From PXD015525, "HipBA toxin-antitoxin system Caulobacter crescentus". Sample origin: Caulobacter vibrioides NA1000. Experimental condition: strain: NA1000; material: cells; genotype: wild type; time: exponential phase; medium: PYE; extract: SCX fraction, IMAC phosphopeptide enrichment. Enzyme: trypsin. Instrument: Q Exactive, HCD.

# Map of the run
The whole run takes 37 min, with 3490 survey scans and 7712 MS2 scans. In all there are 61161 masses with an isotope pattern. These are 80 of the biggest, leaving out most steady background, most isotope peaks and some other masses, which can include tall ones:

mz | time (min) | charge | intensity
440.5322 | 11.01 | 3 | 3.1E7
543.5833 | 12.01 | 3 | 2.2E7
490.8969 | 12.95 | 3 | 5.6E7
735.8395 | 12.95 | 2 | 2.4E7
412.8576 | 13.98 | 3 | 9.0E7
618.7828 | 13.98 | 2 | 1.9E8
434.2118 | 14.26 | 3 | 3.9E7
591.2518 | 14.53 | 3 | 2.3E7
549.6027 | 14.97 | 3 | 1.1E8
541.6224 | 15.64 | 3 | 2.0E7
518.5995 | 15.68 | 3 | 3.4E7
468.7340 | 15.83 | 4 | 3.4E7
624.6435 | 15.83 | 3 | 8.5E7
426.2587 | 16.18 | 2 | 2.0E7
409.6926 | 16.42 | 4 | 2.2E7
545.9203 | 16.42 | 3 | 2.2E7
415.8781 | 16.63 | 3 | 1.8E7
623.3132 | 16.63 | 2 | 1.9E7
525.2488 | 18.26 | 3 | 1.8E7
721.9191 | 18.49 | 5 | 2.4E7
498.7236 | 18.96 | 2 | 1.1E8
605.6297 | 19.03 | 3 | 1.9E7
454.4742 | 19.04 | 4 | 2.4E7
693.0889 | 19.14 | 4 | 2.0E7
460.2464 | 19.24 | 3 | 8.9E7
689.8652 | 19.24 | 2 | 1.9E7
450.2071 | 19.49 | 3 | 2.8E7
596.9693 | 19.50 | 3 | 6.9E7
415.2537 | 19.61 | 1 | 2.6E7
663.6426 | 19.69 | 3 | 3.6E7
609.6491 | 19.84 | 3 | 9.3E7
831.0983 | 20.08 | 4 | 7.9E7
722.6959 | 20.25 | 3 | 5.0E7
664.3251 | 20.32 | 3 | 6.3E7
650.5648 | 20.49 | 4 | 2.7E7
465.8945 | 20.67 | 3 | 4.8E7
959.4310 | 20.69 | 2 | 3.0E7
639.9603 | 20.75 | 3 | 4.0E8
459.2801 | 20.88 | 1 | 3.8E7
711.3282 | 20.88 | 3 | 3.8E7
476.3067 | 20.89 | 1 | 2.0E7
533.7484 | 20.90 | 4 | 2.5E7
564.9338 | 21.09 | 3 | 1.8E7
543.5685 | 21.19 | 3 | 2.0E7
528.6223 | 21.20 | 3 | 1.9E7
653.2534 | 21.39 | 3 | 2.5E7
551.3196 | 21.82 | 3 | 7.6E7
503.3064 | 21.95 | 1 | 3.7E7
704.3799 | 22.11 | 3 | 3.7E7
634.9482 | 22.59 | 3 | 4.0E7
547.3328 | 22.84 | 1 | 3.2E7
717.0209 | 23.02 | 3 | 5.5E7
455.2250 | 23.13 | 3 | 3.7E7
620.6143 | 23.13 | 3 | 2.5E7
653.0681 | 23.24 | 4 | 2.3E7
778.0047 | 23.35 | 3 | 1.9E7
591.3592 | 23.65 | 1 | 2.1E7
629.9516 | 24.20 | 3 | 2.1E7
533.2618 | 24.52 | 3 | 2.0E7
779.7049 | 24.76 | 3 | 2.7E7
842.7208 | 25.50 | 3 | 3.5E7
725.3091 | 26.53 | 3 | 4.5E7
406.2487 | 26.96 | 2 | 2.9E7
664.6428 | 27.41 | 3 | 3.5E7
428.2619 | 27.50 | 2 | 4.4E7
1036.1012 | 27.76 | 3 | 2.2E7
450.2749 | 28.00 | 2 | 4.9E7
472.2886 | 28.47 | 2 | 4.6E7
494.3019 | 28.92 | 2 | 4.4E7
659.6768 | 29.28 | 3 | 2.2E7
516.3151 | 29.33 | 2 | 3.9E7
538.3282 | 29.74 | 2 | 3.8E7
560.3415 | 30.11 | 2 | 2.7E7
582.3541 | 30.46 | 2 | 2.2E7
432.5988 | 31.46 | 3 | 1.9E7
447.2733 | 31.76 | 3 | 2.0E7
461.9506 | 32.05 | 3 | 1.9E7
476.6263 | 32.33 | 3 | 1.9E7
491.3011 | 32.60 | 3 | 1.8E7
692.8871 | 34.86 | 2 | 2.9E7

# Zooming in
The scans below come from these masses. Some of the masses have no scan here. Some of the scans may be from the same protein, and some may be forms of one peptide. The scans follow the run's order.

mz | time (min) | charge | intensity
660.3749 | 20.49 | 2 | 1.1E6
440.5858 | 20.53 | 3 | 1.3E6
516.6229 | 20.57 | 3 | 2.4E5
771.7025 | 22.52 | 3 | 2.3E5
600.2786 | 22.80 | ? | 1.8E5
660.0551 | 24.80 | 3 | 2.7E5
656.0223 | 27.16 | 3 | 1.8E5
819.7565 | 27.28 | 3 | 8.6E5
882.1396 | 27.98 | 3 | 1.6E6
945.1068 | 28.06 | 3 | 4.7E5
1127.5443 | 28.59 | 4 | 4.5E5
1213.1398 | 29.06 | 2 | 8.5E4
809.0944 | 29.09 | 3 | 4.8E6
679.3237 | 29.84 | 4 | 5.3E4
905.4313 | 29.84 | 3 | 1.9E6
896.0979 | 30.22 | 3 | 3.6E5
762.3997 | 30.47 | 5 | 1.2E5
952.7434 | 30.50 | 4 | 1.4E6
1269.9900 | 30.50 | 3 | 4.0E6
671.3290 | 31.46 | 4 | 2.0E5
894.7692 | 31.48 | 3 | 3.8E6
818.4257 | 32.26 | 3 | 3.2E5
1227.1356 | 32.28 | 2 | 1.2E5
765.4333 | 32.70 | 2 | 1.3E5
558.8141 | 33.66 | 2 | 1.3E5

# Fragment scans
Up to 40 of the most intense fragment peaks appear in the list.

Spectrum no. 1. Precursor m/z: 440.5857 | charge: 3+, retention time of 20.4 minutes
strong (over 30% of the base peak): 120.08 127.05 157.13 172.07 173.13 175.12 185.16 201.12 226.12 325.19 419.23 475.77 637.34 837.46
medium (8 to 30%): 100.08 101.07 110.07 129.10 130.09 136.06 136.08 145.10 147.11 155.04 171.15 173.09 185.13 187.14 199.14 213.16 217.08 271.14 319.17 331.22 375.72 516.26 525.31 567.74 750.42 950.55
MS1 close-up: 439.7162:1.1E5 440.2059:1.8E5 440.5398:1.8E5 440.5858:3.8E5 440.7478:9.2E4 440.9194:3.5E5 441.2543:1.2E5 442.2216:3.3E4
Best match: GNVVLSLGYNKR
How sure: very high
Annotated peaks:
- y1, 175.12
- y5, 637.34
- y5²⁺, 319.17
- y6, 750.42
- y6²⁺, 375.72
- y7, 837.46
- y7²⁺, 419.23
- y8, 950.55
- y8²⁺, 475.77
- y9²⁺, 525.31
- b2, 172.07
- b3, 271.14
- b2-NH3, 155.04
- internal VV-CO, 171.15
- internal LS-CO, 173.13
- internal VL-CO, 185.16
- internal VV, 199.14
- internal LS, 201.12
- internal VL, 213.16
- immonium Y, 136.08

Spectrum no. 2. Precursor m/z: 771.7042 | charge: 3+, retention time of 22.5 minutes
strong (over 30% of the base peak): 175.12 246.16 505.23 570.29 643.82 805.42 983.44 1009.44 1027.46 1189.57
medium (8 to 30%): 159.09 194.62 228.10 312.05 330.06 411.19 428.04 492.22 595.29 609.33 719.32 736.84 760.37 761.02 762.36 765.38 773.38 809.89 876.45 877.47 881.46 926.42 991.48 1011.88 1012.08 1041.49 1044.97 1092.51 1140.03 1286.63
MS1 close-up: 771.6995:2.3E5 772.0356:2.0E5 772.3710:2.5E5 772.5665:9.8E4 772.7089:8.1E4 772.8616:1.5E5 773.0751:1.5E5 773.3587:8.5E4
Best match: [Acetyl]-SDPHRGAYTPPTDAPLSFDAR
How sure: very high
Annotated peaks:
- y1, 175.12
- y2, 246.16
- y5, 595.29
- y7, 805.42
- y8, 876.45
- y9, 991.48
- y10, 1092.51
- y11, 1189.57
- y12, 1286.63
- y12²⁺, 643.82
- b8, 926.42
- b9, 1027.46
- b13²⁺, 719.32
- b9-H2O, 1009.44
- b9-H2O²⁺, 505.23
- internal PPTD, 411.19

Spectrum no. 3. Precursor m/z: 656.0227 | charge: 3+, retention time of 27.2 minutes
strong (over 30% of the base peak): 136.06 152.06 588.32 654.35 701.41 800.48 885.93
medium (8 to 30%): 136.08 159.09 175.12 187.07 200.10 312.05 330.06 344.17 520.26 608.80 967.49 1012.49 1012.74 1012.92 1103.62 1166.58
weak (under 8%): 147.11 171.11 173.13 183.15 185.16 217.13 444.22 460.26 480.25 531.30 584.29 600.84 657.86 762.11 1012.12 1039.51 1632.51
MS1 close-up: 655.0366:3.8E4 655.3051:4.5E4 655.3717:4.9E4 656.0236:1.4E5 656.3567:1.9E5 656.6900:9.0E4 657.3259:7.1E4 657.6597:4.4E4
Best match: ADTRPLPTDAQVLGAVWR
How sure: very high
Annotated peaks:
- y1, 175.12
- y3, 460.26
- y4, 531.30
- y5, 588.32
- y6, 701.41
- y7, 800.48
- b2, 187.07
- b4, 444.22
- b6, 654.35
- b9, 967.49
- b11, 1166.58
- y2-NH3, 344.17
- internal LG, 171.11
- internal AQ, 200.10
- immonium W, 159.09

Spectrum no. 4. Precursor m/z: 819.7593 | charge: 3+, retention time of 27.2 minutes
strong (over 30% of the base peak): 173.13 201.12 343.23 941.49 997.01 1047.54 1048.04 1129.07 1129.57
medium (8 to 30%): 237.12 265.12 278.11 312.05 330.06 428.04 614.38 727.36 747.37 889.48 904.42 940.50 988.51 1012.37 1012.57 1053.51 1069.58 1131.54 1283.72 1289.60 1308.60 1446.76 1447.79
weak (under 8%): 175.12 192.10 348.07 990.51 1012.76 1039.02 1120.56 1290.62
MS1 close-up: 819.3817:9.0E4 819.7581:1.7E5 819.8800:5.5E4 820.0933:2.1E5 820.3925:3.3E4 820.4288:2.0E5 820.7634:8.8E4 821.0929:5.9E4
Best match: SLYTNTW[Dioxidation]LYTIKPDDISAPVK
How sure: high
Annotated peaks:
- y3, 343.23
- y6, 614.38
- y9, 941.49
- y10, 1069.58
- y12, 1283.72
- y15²⁺, 889.48
- y17²⁺, 997.01
- y18²⁺, 1047.54
- y19²⁺, 1129.07
- b2, 201.12
- y17-NH3²⁺, 988.51
- y18-NH3²⁺, 1039.02
- y19-NH3²⁺, 1120.56
- a2, 173.13
- internal YT-CO, 237.12
- internal YT, 265.12
- y18²⁺ M+1, 1048.04
- y19²⁺ M+1, 1129.57

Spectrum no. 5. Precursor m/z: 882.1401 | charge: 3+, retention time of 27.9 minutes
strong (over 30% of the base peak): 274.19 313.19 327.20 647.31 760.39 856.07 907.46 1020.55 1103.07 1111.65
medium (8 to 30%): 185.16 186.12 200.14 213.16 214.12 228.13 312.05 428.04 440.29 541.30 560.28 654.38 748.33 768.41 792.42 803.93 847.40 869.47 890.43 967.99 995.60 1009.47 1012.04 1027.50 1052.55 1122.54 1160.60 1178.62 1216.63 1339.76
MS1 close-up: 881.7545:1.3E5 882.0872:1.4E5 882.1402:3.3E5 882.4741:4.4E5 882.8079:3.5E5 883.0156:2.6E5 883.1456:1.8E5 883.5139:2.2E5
Best match: VINLTGLGRAPTSADSALFLSNGDVR
How sure: high
Annotated peaks:
- y2, 274.19
- y5, 560.28
- y6, 647.31
- y7, 760.39
- y8, 907.46
- y9, 1020.55
- y11, 1178.62
- y21²⁺, 1052.55
- y22²⁺, 1103.07
- y24²⁺, 1216.63
- b2, 213.16
- b3, 327.20
- b4, 440.29
- b10, 995.60
- b18²⁺, 869.47
- y8-NH3, 890.43
- y11-H2O, 1160.60
- b16-H2O²⁺, 768.41
- b17-H2O²⁺, 803.93
- a2, 185.16
- internal IN-CO, 200.14
- internal IN, 228.13

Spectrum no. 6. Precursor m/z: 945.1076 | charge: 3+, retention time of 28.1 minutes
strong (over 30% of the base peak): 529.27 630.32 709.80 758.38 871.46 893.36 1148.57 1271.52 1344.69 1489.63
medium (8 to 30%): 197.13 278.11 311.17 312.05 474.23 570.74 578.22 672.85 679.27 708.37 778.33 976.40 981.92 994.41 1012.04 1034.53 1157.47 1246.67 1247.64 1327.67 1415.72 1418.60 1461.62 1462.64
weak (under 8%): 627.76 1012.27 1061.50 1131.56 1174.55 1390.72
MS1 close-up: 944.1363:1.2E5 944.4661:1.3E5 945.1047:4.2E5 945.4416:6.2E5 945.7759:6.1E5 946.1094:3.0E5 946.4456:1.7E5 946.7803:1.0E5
Best match: [Formyl]-RYDDTVDTYNFAPVNYIQTPQER
How sure: low
Annotated peaks:
- y4, 529.27
- y5, 630.32
- y6, 758.38
- y7, 871.46
- y8, 1034.53
- y9, 1148.57
- y10, 1247.64
- y11, 1344.69
- y11²⁺, 672.85
- y12, 1415.72
- y12²⁺, 708.37
- b4, 578.22
- b5, 679.27
- b6, 778.33
- b7, 893.36
- b8, 994.41
- b9, 1157.47
- b10, 1271.52
- b11, 1418.60
- b11²⁺, 709.80
- b12, 1489.63
- b16²⁺, 981.92
- y11-NH3, 1327.67
- b8-H2O, 976.40
- b10-NH3²⁺, 627.76
- a12, 1461.62
- internal PV, 197.13
- internal YN, 278.11
- internal PVN, 311.17
- internal PVNY, 474.23
- a12 M+1, 1462.64

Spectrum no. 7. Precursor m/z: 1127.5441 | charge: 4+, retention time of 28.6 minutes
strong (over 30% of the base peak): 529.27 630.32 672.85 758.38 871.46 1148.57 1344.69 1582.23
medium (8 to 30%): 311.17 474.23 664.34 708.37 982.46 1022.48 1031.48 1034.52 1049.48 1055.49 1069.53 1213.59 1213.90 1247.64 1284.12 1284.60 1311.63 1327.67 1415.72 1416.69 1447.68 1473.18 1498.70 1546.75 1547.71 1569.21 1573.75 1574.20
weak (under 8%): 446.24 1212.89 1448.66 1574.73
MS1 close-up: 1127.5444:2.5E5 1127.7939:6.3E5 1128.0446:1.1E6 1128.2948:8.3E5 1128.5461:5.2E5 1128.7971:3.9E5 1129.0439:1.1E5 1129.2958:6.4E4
Best match: APTSADSALFLSNGDVRRYDDTVDTYNFAPVNYIQTPQER
How sure: high
Annotated peaks:
- y4, 529.27
- y5, 630.32
- y6, 758.38
- y7, 871.46
- y8, 1034.52
- y9, 1148.57
- y10, 1247.64
- y11, 1344.69
- y11²⁺, 672.85
- y12, 1415.72
- y12²⁺, 708.37
- b15, 1447.68
- b16, 1546.75
- b24²⁺, 1284.12
- b27²⁺, 1473.18
- b27³⁺, 982.46
- b28³⁺, 1031.48
- b29²⁺, 1582.23
- b33³⁺, 1212.89
- y11-NH3, 1327.67
- y11-NH3²⁺, 664.34
- y18-NH3²⁺, 1069.53
- internal PVN, 311.17
- internal PVNY, 474.23

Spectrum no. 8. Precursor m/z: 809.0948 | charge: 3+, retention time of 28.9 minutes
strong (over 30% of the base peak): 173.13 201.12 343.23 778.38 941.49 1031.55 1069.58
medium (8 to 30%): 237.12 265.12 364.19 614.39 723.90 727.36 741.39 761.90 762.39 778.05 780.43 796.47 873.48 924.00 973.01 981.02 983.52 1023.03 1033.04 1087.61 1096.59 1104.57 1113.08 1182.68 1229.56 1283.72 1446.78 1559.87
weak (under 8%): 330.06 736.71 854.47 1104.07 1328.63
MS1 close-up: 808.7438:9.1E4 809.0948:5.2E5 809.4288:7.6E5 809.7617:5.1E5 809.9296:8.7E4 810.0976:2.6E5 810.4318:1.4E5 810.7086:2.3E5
Against scan 4, the neutral mass is about 31.99 Da lighter. Shared peaks include scan 4's b2, y3, y6, y9, y10 and y12. Moved by the same mass, divided by the ion's charge: that scan's y15²⁺ to 873.48, y17²⁺ to 981.02, y18²⁺ to 1031.55, y19²⁺ to 1113.08.
Best match: SLYTNTWLYTIKPDDISAPVK
How sure: very high
Annotated peaks:
- y3, 343.23
- y6, 614.39
- y9, 941.49
- y10, 1069.58
- y11, 1182.68
- y12, 1283.72
- y13, 1446.78
- y13²⁺, 723.90
- y14, 1559.87
- y14²⁺, 780.43
- y15²⁺, 873.48
- y16²⁺, 924.00
- y17²⁺, 981.02
- y18²⁺, 1031.55
- y19²⁺, 1113.08
- b2, 201.12
- b3, 364.19
- y18-NH3²⁺, 1023.03
- y19-H2O²⁺, 1104.07
- y19-NH3²⁺, 1104.57
- a2, 173.13
- internal YT-CO, 237.12
- internal YT, 265.12

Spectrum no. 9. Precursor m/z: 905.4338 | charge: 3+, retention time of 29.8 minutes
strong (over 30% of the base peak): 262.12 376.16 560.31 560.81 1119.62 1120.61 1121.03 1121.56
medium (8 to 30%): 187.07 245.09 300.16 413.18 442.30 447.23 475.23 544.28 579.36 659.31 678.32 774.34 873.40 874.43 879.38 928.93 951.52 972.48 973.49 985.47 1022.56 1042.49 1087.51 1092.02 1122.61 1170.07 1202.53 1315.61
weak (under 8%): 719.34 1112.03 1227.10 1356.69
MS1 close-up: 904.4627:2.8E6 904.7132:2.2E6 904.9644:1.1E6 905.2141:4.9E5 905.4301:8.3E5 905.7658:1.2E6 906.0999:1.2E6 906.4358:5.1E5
Best match: FNNVGVNLVW[Dioxidation]SHLDDVVDDNPASR
How sure: high
Annotated peaks:
- y5, 544.28
- y6, 659.31
- y7, 774.34
- y8, 873.40
- y9, 972.48
- y10, 1087.51
- y11, 1202.53
- y12, 1315.61
- y15²⁺, 879.38
- y16²⁺, 928.93
- y17²⁺, 985.47
- y18²⁺, 1042.49
- y19²⁺, 1092.02
- y21²⁺, 1170.07
- b2, 262.12
- b3, 376.16
- b4, 475.23
- y20-NH3²⁺, 1112.03
- b2-NH3, 245.09
- a4, 447.23

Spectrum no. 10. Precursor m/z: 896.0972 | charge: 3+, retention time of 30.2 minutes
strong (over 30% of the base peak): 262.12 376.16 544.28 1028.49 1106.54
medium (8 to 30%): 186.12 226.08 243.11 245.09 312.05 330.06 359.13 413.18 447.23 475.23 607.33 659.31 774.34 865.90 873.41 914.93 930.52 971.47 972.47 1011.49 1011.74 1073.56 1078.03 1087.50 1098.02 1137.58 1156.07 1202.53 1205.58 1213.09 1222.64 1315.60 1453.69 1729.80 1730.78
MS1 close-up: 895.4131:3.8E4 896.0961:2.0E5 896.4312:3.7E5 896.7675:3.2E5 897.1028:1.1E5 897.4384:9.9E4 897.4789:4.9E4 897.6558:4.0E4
Against scan 9, the neutral mass is about 28.01 Da lighter. Shared peaks include that scan's y5, y6, y7, y8, y9, y10, y11 and y12. Moved by the same mass, divided by the ion's charge: scan 9's y16²⁺ to 914.93, y17²⁺ to 971.47, y18²⁺ to 1028.49, y19²⁺ to 1078.03, y21²⁺ to 1156.07.
Best match: FNNVGVNLVW[Trp->Kynurenin]SHLDDVVDDNPASR
How sure: high
Annotated peaks:
- y5, 544.28
- y6, 659.31
- y7, 774.34
- y8, 873.41
- y9, 972.47
- y10, 1087.50
- y11, 1202.53
- y12, 1315.60
- y15, 1729.80
- y16²⁺, 914.93
- y17²⁺, 971.47
- y18²⁺, 1028.49
- y19²⁺, 1078.03
- y20²⁺, 1106.54
- y21²⁺, 1156.07
- b2, 262.12
- b3, 376.16
- b4, 475.23
- b22²⁺, 1213.09
- y20-NH3²⁺, 1098.02
- b2-NH3, 245.09
- b3-NH3, 359.13
- a4, 447.23

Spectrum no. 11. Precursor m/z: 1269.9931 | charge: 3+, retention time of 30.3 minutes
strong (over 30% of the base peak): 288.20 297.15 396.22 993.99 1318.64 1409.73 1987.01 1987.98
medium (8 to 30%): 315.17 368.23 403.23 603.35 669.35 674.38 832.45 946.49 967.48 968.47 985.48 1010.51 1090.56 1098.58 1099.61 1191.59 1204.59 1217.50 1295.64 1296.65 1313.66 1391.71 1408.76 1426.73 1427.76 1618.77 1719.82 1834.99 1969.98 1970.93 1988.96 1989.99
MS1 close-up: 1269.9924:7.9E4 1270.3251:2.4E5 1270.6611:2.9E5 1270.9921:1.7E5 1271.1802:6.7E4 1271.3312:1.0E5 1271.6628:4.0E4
Best match: ASGVVNTENLLNTLPQAVPGITSNVNNGSNGTATVDLR
How sure: high
Annotated peaks:
- y2, 288.20
- y3, 403.23
- y5, 603.35
- y6, 674.38
- y8, 832.45
- y9, 946.49
- y11, 1090.56
- y12, 1204.59
- y13, 1318.64
- y16, 1618.77
- y17, 1719.82
- y20, 1987.01
- y20²⁺, 993.99
- y24²⁺, 1191.59
- b4, 315.17
- b10, 985.48
- b11, 1098.58
- b13, 1313.66
- b14, 1426.73
- y20-NH3, 1969.98
- b4-H2O, 297.15
- b5-H2O, 396.22
- b10-H2O, 967.48
- b10-NH3, 968.47
- b13-H2O, 1295.64
- b13-NH3, 1296.65
- b14-H2O, 1408.76
- b14-NH3, 1409.73

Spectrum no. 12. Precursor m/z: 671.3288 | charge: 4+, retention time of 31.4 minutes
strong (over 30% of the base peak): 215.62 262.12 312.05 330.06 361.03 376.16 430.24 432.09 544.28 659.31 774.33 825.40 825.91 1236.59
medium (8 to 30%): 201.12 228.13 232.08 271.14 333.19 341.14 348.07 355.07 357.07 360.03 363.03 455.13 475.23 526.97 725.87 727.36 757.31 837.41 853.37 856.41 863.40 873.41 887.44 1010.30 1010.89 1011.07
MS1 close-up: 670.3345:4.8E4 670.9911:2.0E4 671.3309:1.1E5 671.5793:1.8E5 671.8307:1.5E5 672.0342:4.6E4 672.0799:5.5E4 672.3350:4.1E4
Relative to scan 10, the neutral mass is about 3.98 Da lighter. The peaks in common include scan 10's b2, b3, b4, y5, y6, y7 and y8.
Best match: FNNVGVNLVWSHLDDVVDDNPASR
How sure: high
Annotated peaks:
- y3, 333.19
- y4, 430.24
- y4²⁺, 215.62
- y5, 544.28
- y6, 659.31
- y7, 774.33
- y8, 873.41
- y15²⁺, 863.40
- b2, 262.12
- b3, 376.16
- b4, 475.23
- y7-NH3, 757.31
- b7-H2O, 727.36
- internal NL, 228.13
- internal NVG, 271.14

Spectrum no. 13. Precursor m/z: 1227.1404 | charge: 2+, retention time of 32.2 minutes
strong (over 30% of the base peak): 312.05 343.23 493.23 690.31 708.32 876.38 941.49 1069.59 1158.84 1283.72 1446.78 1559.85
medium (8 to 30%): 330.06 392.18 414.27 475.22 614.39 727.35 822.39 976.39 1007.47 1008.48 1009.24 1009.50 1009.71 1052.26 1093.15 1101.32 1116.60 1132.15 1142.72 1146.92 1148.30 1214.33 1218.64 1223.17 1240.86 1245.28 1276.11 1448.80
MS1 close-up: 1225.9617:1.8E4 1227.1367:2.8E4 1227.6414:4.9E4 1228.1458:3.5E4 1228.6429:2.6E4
Compared with scan 8, the neutral mass is about 28.00 Da heavier. The peaks in common include scan 8's y3, y6, y9, y10, y12, y13 and y14.
Best match: [Formyl]-SLYTNTWLYTIKPDDISAPVK
How sure: high
Annotated peaks:
- y3, 343.23
- y4, 414.27
- y6, 614.39
- y9, 941.49
- y10, 1069.59
- y12, 1283.72
- y13, 1446.78
- y14, 1559.85
- b3, 392.18
- b4, 493.23
- b6, 708.32
- b8, 1007.47
- b4-H2O, 475.22
- b6-H2O, 690.31
- b7-H2O, 876.38

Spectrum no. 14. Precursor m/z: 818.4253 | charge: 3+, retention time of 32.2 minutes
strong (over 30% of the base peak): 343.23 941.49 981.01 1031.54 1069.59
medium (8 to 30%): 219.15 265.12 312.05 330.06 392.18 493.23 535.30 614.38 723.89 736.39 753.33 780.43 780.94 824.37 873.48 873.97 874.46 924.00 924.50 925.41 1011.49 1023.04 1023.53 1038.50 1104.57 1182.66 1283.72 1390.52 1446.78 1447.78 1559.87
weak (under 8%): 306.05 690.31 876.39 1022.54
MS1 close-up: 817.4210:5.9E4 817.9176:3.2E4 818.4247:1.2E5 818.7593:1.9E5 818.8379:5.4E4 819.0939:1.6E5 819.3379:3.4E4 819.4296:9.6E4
The same neutral mass as scan 13, in a different charge state and at about the same time. Shared peaks include that scan's b4, y3, y6, y9, y10, y12, y13 and y14.
Best match: [Formyl]-SLYTNTWLYTIKPDDISAPVK
How sure: high
Annotated peaks:
- y3, 343.23
- y6, 614.38
- y9, 941.49
- y10, 1069.59
- y10²⁺, 535.30
- y11, 1182.66
- y12, 1283.72
- y13, 1446.78
- y13²⁺, 723.89
- y14, 1559.87
- y14²⁺, 780.43
- y15²⁺, 873.48
- y16²⁺, 924.00
- y17²⁺, 981.01
- y18²⁺, 1031.54
- b3, 392.18
- b4, 493.23
- y18-H2O²⁺, 1022.54
- y18-NH3²⁺, 1023.04
- b6-H2O, 690.31
- b7-H2O, 876.39
- b17-H2O²⁺, 1011.49
- internal YT, 265.12
- y15²⁺ M+1, 873.97
- y16²⁺ M+1, 924.50
- y13 M+1, 1447.78

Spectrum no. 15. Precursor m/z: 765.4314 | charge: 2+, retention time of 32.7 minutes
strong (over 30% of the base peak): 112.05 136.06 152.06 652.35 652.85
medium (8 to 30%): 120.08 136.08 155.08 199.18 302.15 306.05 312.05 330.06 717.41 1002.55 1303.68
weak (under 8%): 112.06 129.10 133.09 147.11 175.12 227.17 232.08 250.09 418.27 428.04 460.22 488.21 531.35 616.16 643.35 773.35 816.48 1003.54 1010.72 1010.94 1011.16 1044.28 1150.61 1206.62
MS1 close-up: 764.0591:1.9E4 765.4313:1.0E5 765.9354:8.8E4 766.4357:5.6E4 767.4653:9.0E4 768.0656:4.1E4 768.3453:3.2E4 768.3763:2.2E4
Best match: LLPGFGEVADLTGLK
How sure: very high
Annotated peaks:
- y1, 147.11
- y4, 418.27
- y5, 531.35
- y7, 717.41
- y8, 816.48
- y10, 1002.55
- y12, 1206.62
- y13, 1303.68
- y13²⁺, 652.35
- b2, 227.17
- y1-H2O, 129.10
- y13-H2O²⁺, 643.35
- a2, 199.18
- internal PGF, 302.15
- internal PGFGE, 488.21
- immonium F, 120.08
- y13²⁺ M+1, 652.85

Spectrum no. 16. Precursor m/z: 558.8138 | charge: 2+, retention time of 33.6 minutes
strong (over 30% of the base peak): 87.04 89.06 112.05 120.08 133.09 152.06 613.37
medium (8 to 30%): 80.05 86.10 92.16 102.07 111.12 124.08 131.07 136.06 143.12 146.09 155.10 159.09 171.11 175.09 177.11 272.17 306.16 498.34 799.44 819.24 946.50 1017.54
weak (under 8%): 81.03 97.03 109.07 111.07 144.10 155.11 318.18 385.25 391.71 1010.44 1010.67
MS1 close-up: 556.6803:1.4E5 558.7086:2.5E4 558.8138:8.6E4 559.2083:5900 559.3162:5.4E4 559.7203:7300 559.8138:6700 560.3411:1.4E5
Best match: VAFWDLLPR
How sure: very high
Annotated peaks:
- y2, 272.17
- y3, 385.25
- y4, 498.34
- y5, 613.37
- y6, 799.44
- y8, 1017.54
- b2, 171.11
- b3, 318.18
- y6-NH3²⁺, 391.71
- a2, 143.12
- immonium L/I, 86.10
- immonium F, 120.08
- immonium W, 159.09

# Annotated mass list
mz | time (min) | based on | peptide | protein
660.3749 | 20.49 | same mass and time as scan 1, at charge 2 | GNVVLSLGYNKR | TonB-dependent receptor (A0A0H3CBS1)
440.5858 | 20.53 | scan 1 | GNVVLSLGYNKR | TonB-dependent receptor (A0A0H3CBS1)
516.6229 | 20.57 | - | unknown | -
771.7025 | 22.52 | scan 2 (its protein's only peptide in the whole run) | [Acetyl]-SDPHRGAYTPPTDAPLSFDAR | ftsN (rests on one peptide)
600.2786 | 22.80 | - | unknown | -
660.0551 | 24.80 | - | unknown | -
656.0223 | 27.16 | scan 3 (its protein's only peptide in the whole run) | ADTRPLPTDAQVLGAVWR | iolD (rests on one peptide)
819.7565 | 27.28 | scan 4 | SLYTNTW[Dioxidation]LYTIKPDDISAPVK | TonB-dependent receptor (A0A0H3CBS1)
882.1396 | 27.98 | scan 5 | VINLTGLGRAPTSADSALFLSNGDVR | TonB-dependent receptor (A0A0H3CBS1)
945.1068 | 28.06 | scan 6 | [Formyl]-RYDDTVDTYNFAPVNYIQTPQER (only a guess) | TonB-dependent receptor (A0A0H3CBS1), if the peptide is right
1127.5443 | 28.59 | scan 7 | APTSADSALFLSNGDVRRYDDTVDTYNFAPVNYIQTPQER | TonB-dependent receptor (A0A0H3CBS1)
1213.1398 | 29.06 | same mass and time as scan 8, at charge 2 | SLYTNTWLYTIKPDDISAPVK | TonB-dependent receptor (A0A0H3CBS1)
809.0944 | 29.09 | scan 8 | SLYTNTWLYTIKPDDISAPVK | TonB-dependent receptor (A0A0H3CBS1)
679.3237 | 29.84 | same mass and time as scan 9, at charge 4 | FNNVGVNLVW[Dioxidation]SHLDDVVDDNPASR | TonB-dependent receptor (A0A0H3CBS1)
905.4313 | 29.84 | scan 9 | FNNVGVNLVW[Dioxidation]SHLDDVVDDNPASR | TonB-dependent receptor (A0A0H3CBS1)
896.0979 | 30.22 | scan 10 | FNNVGVNLVW[Trp->Kynurenin]SHLDDVVDDNPASR | TonB-dependent receptor (A0A0H3CBS1)
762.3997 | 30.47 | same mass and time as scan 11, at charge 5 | ASGVVNTENLLNTLPQAVPGITSNVNNGSNGTATVDLR | TonB-dependent receptor (A0A0H3CBS1)
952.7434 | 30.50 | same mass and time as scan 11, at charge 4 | ASGVVNTENLLNTLPQAVPGITSNVNNGSNGTATVDLR | TonB-dependent receptor (A0A0H3CBS1)
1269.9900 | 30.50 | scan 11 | ASGVVNTENLLNTLPQAVPGITSNVNNGSNGTATVDLR | TonB-dependent receptor (A0A0H3CBS1)
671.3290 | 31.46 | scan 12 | FNNVGVNLVWSHLDDVVDDNPASR | TonB-dependent receptor (A0A0H3CBS1)
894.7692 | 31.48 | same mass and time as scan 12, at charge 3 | FNNVGVNLVWSHLDDVVDDNPASR | TonB-dependent receptor (A0A0H3CBS1)
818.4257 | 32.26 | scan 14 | [Formyl]-SLYTNTWLYTIKPDDISAPVK | TonB-dependent receptor (A0A0H3CBS1)
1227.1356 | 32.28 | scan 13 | [Formyl]-SLYTNTWLYTIKPDDISAPVK | TonB-dependent receptor (A0A0H3CBS1)
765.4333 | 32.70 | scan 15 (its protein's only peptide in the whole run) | LLPGFGEVADLTGLK | 5-methylcytosine-specific restriction enzyme MRR (A0A0H3C4A5) (rests on one peptide)
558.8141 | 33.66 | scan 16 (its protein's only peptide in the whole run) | VAFWDLLPR | Cytidine deaminase (A0A0H3CBF2) (rests on one peptide)

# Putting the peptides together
- Scans 1, 4, 5, 7, 8, 9, 10, 11, 12, 13 and 14: 6 peptides of TonB-dependent receptor (CCNA_02910, A0A0H3CBS1). These scans cover residues 69-106, 207-218, 264-312, 835-855 and 885-908 of its 979 residues. Scan 6 may belong here too.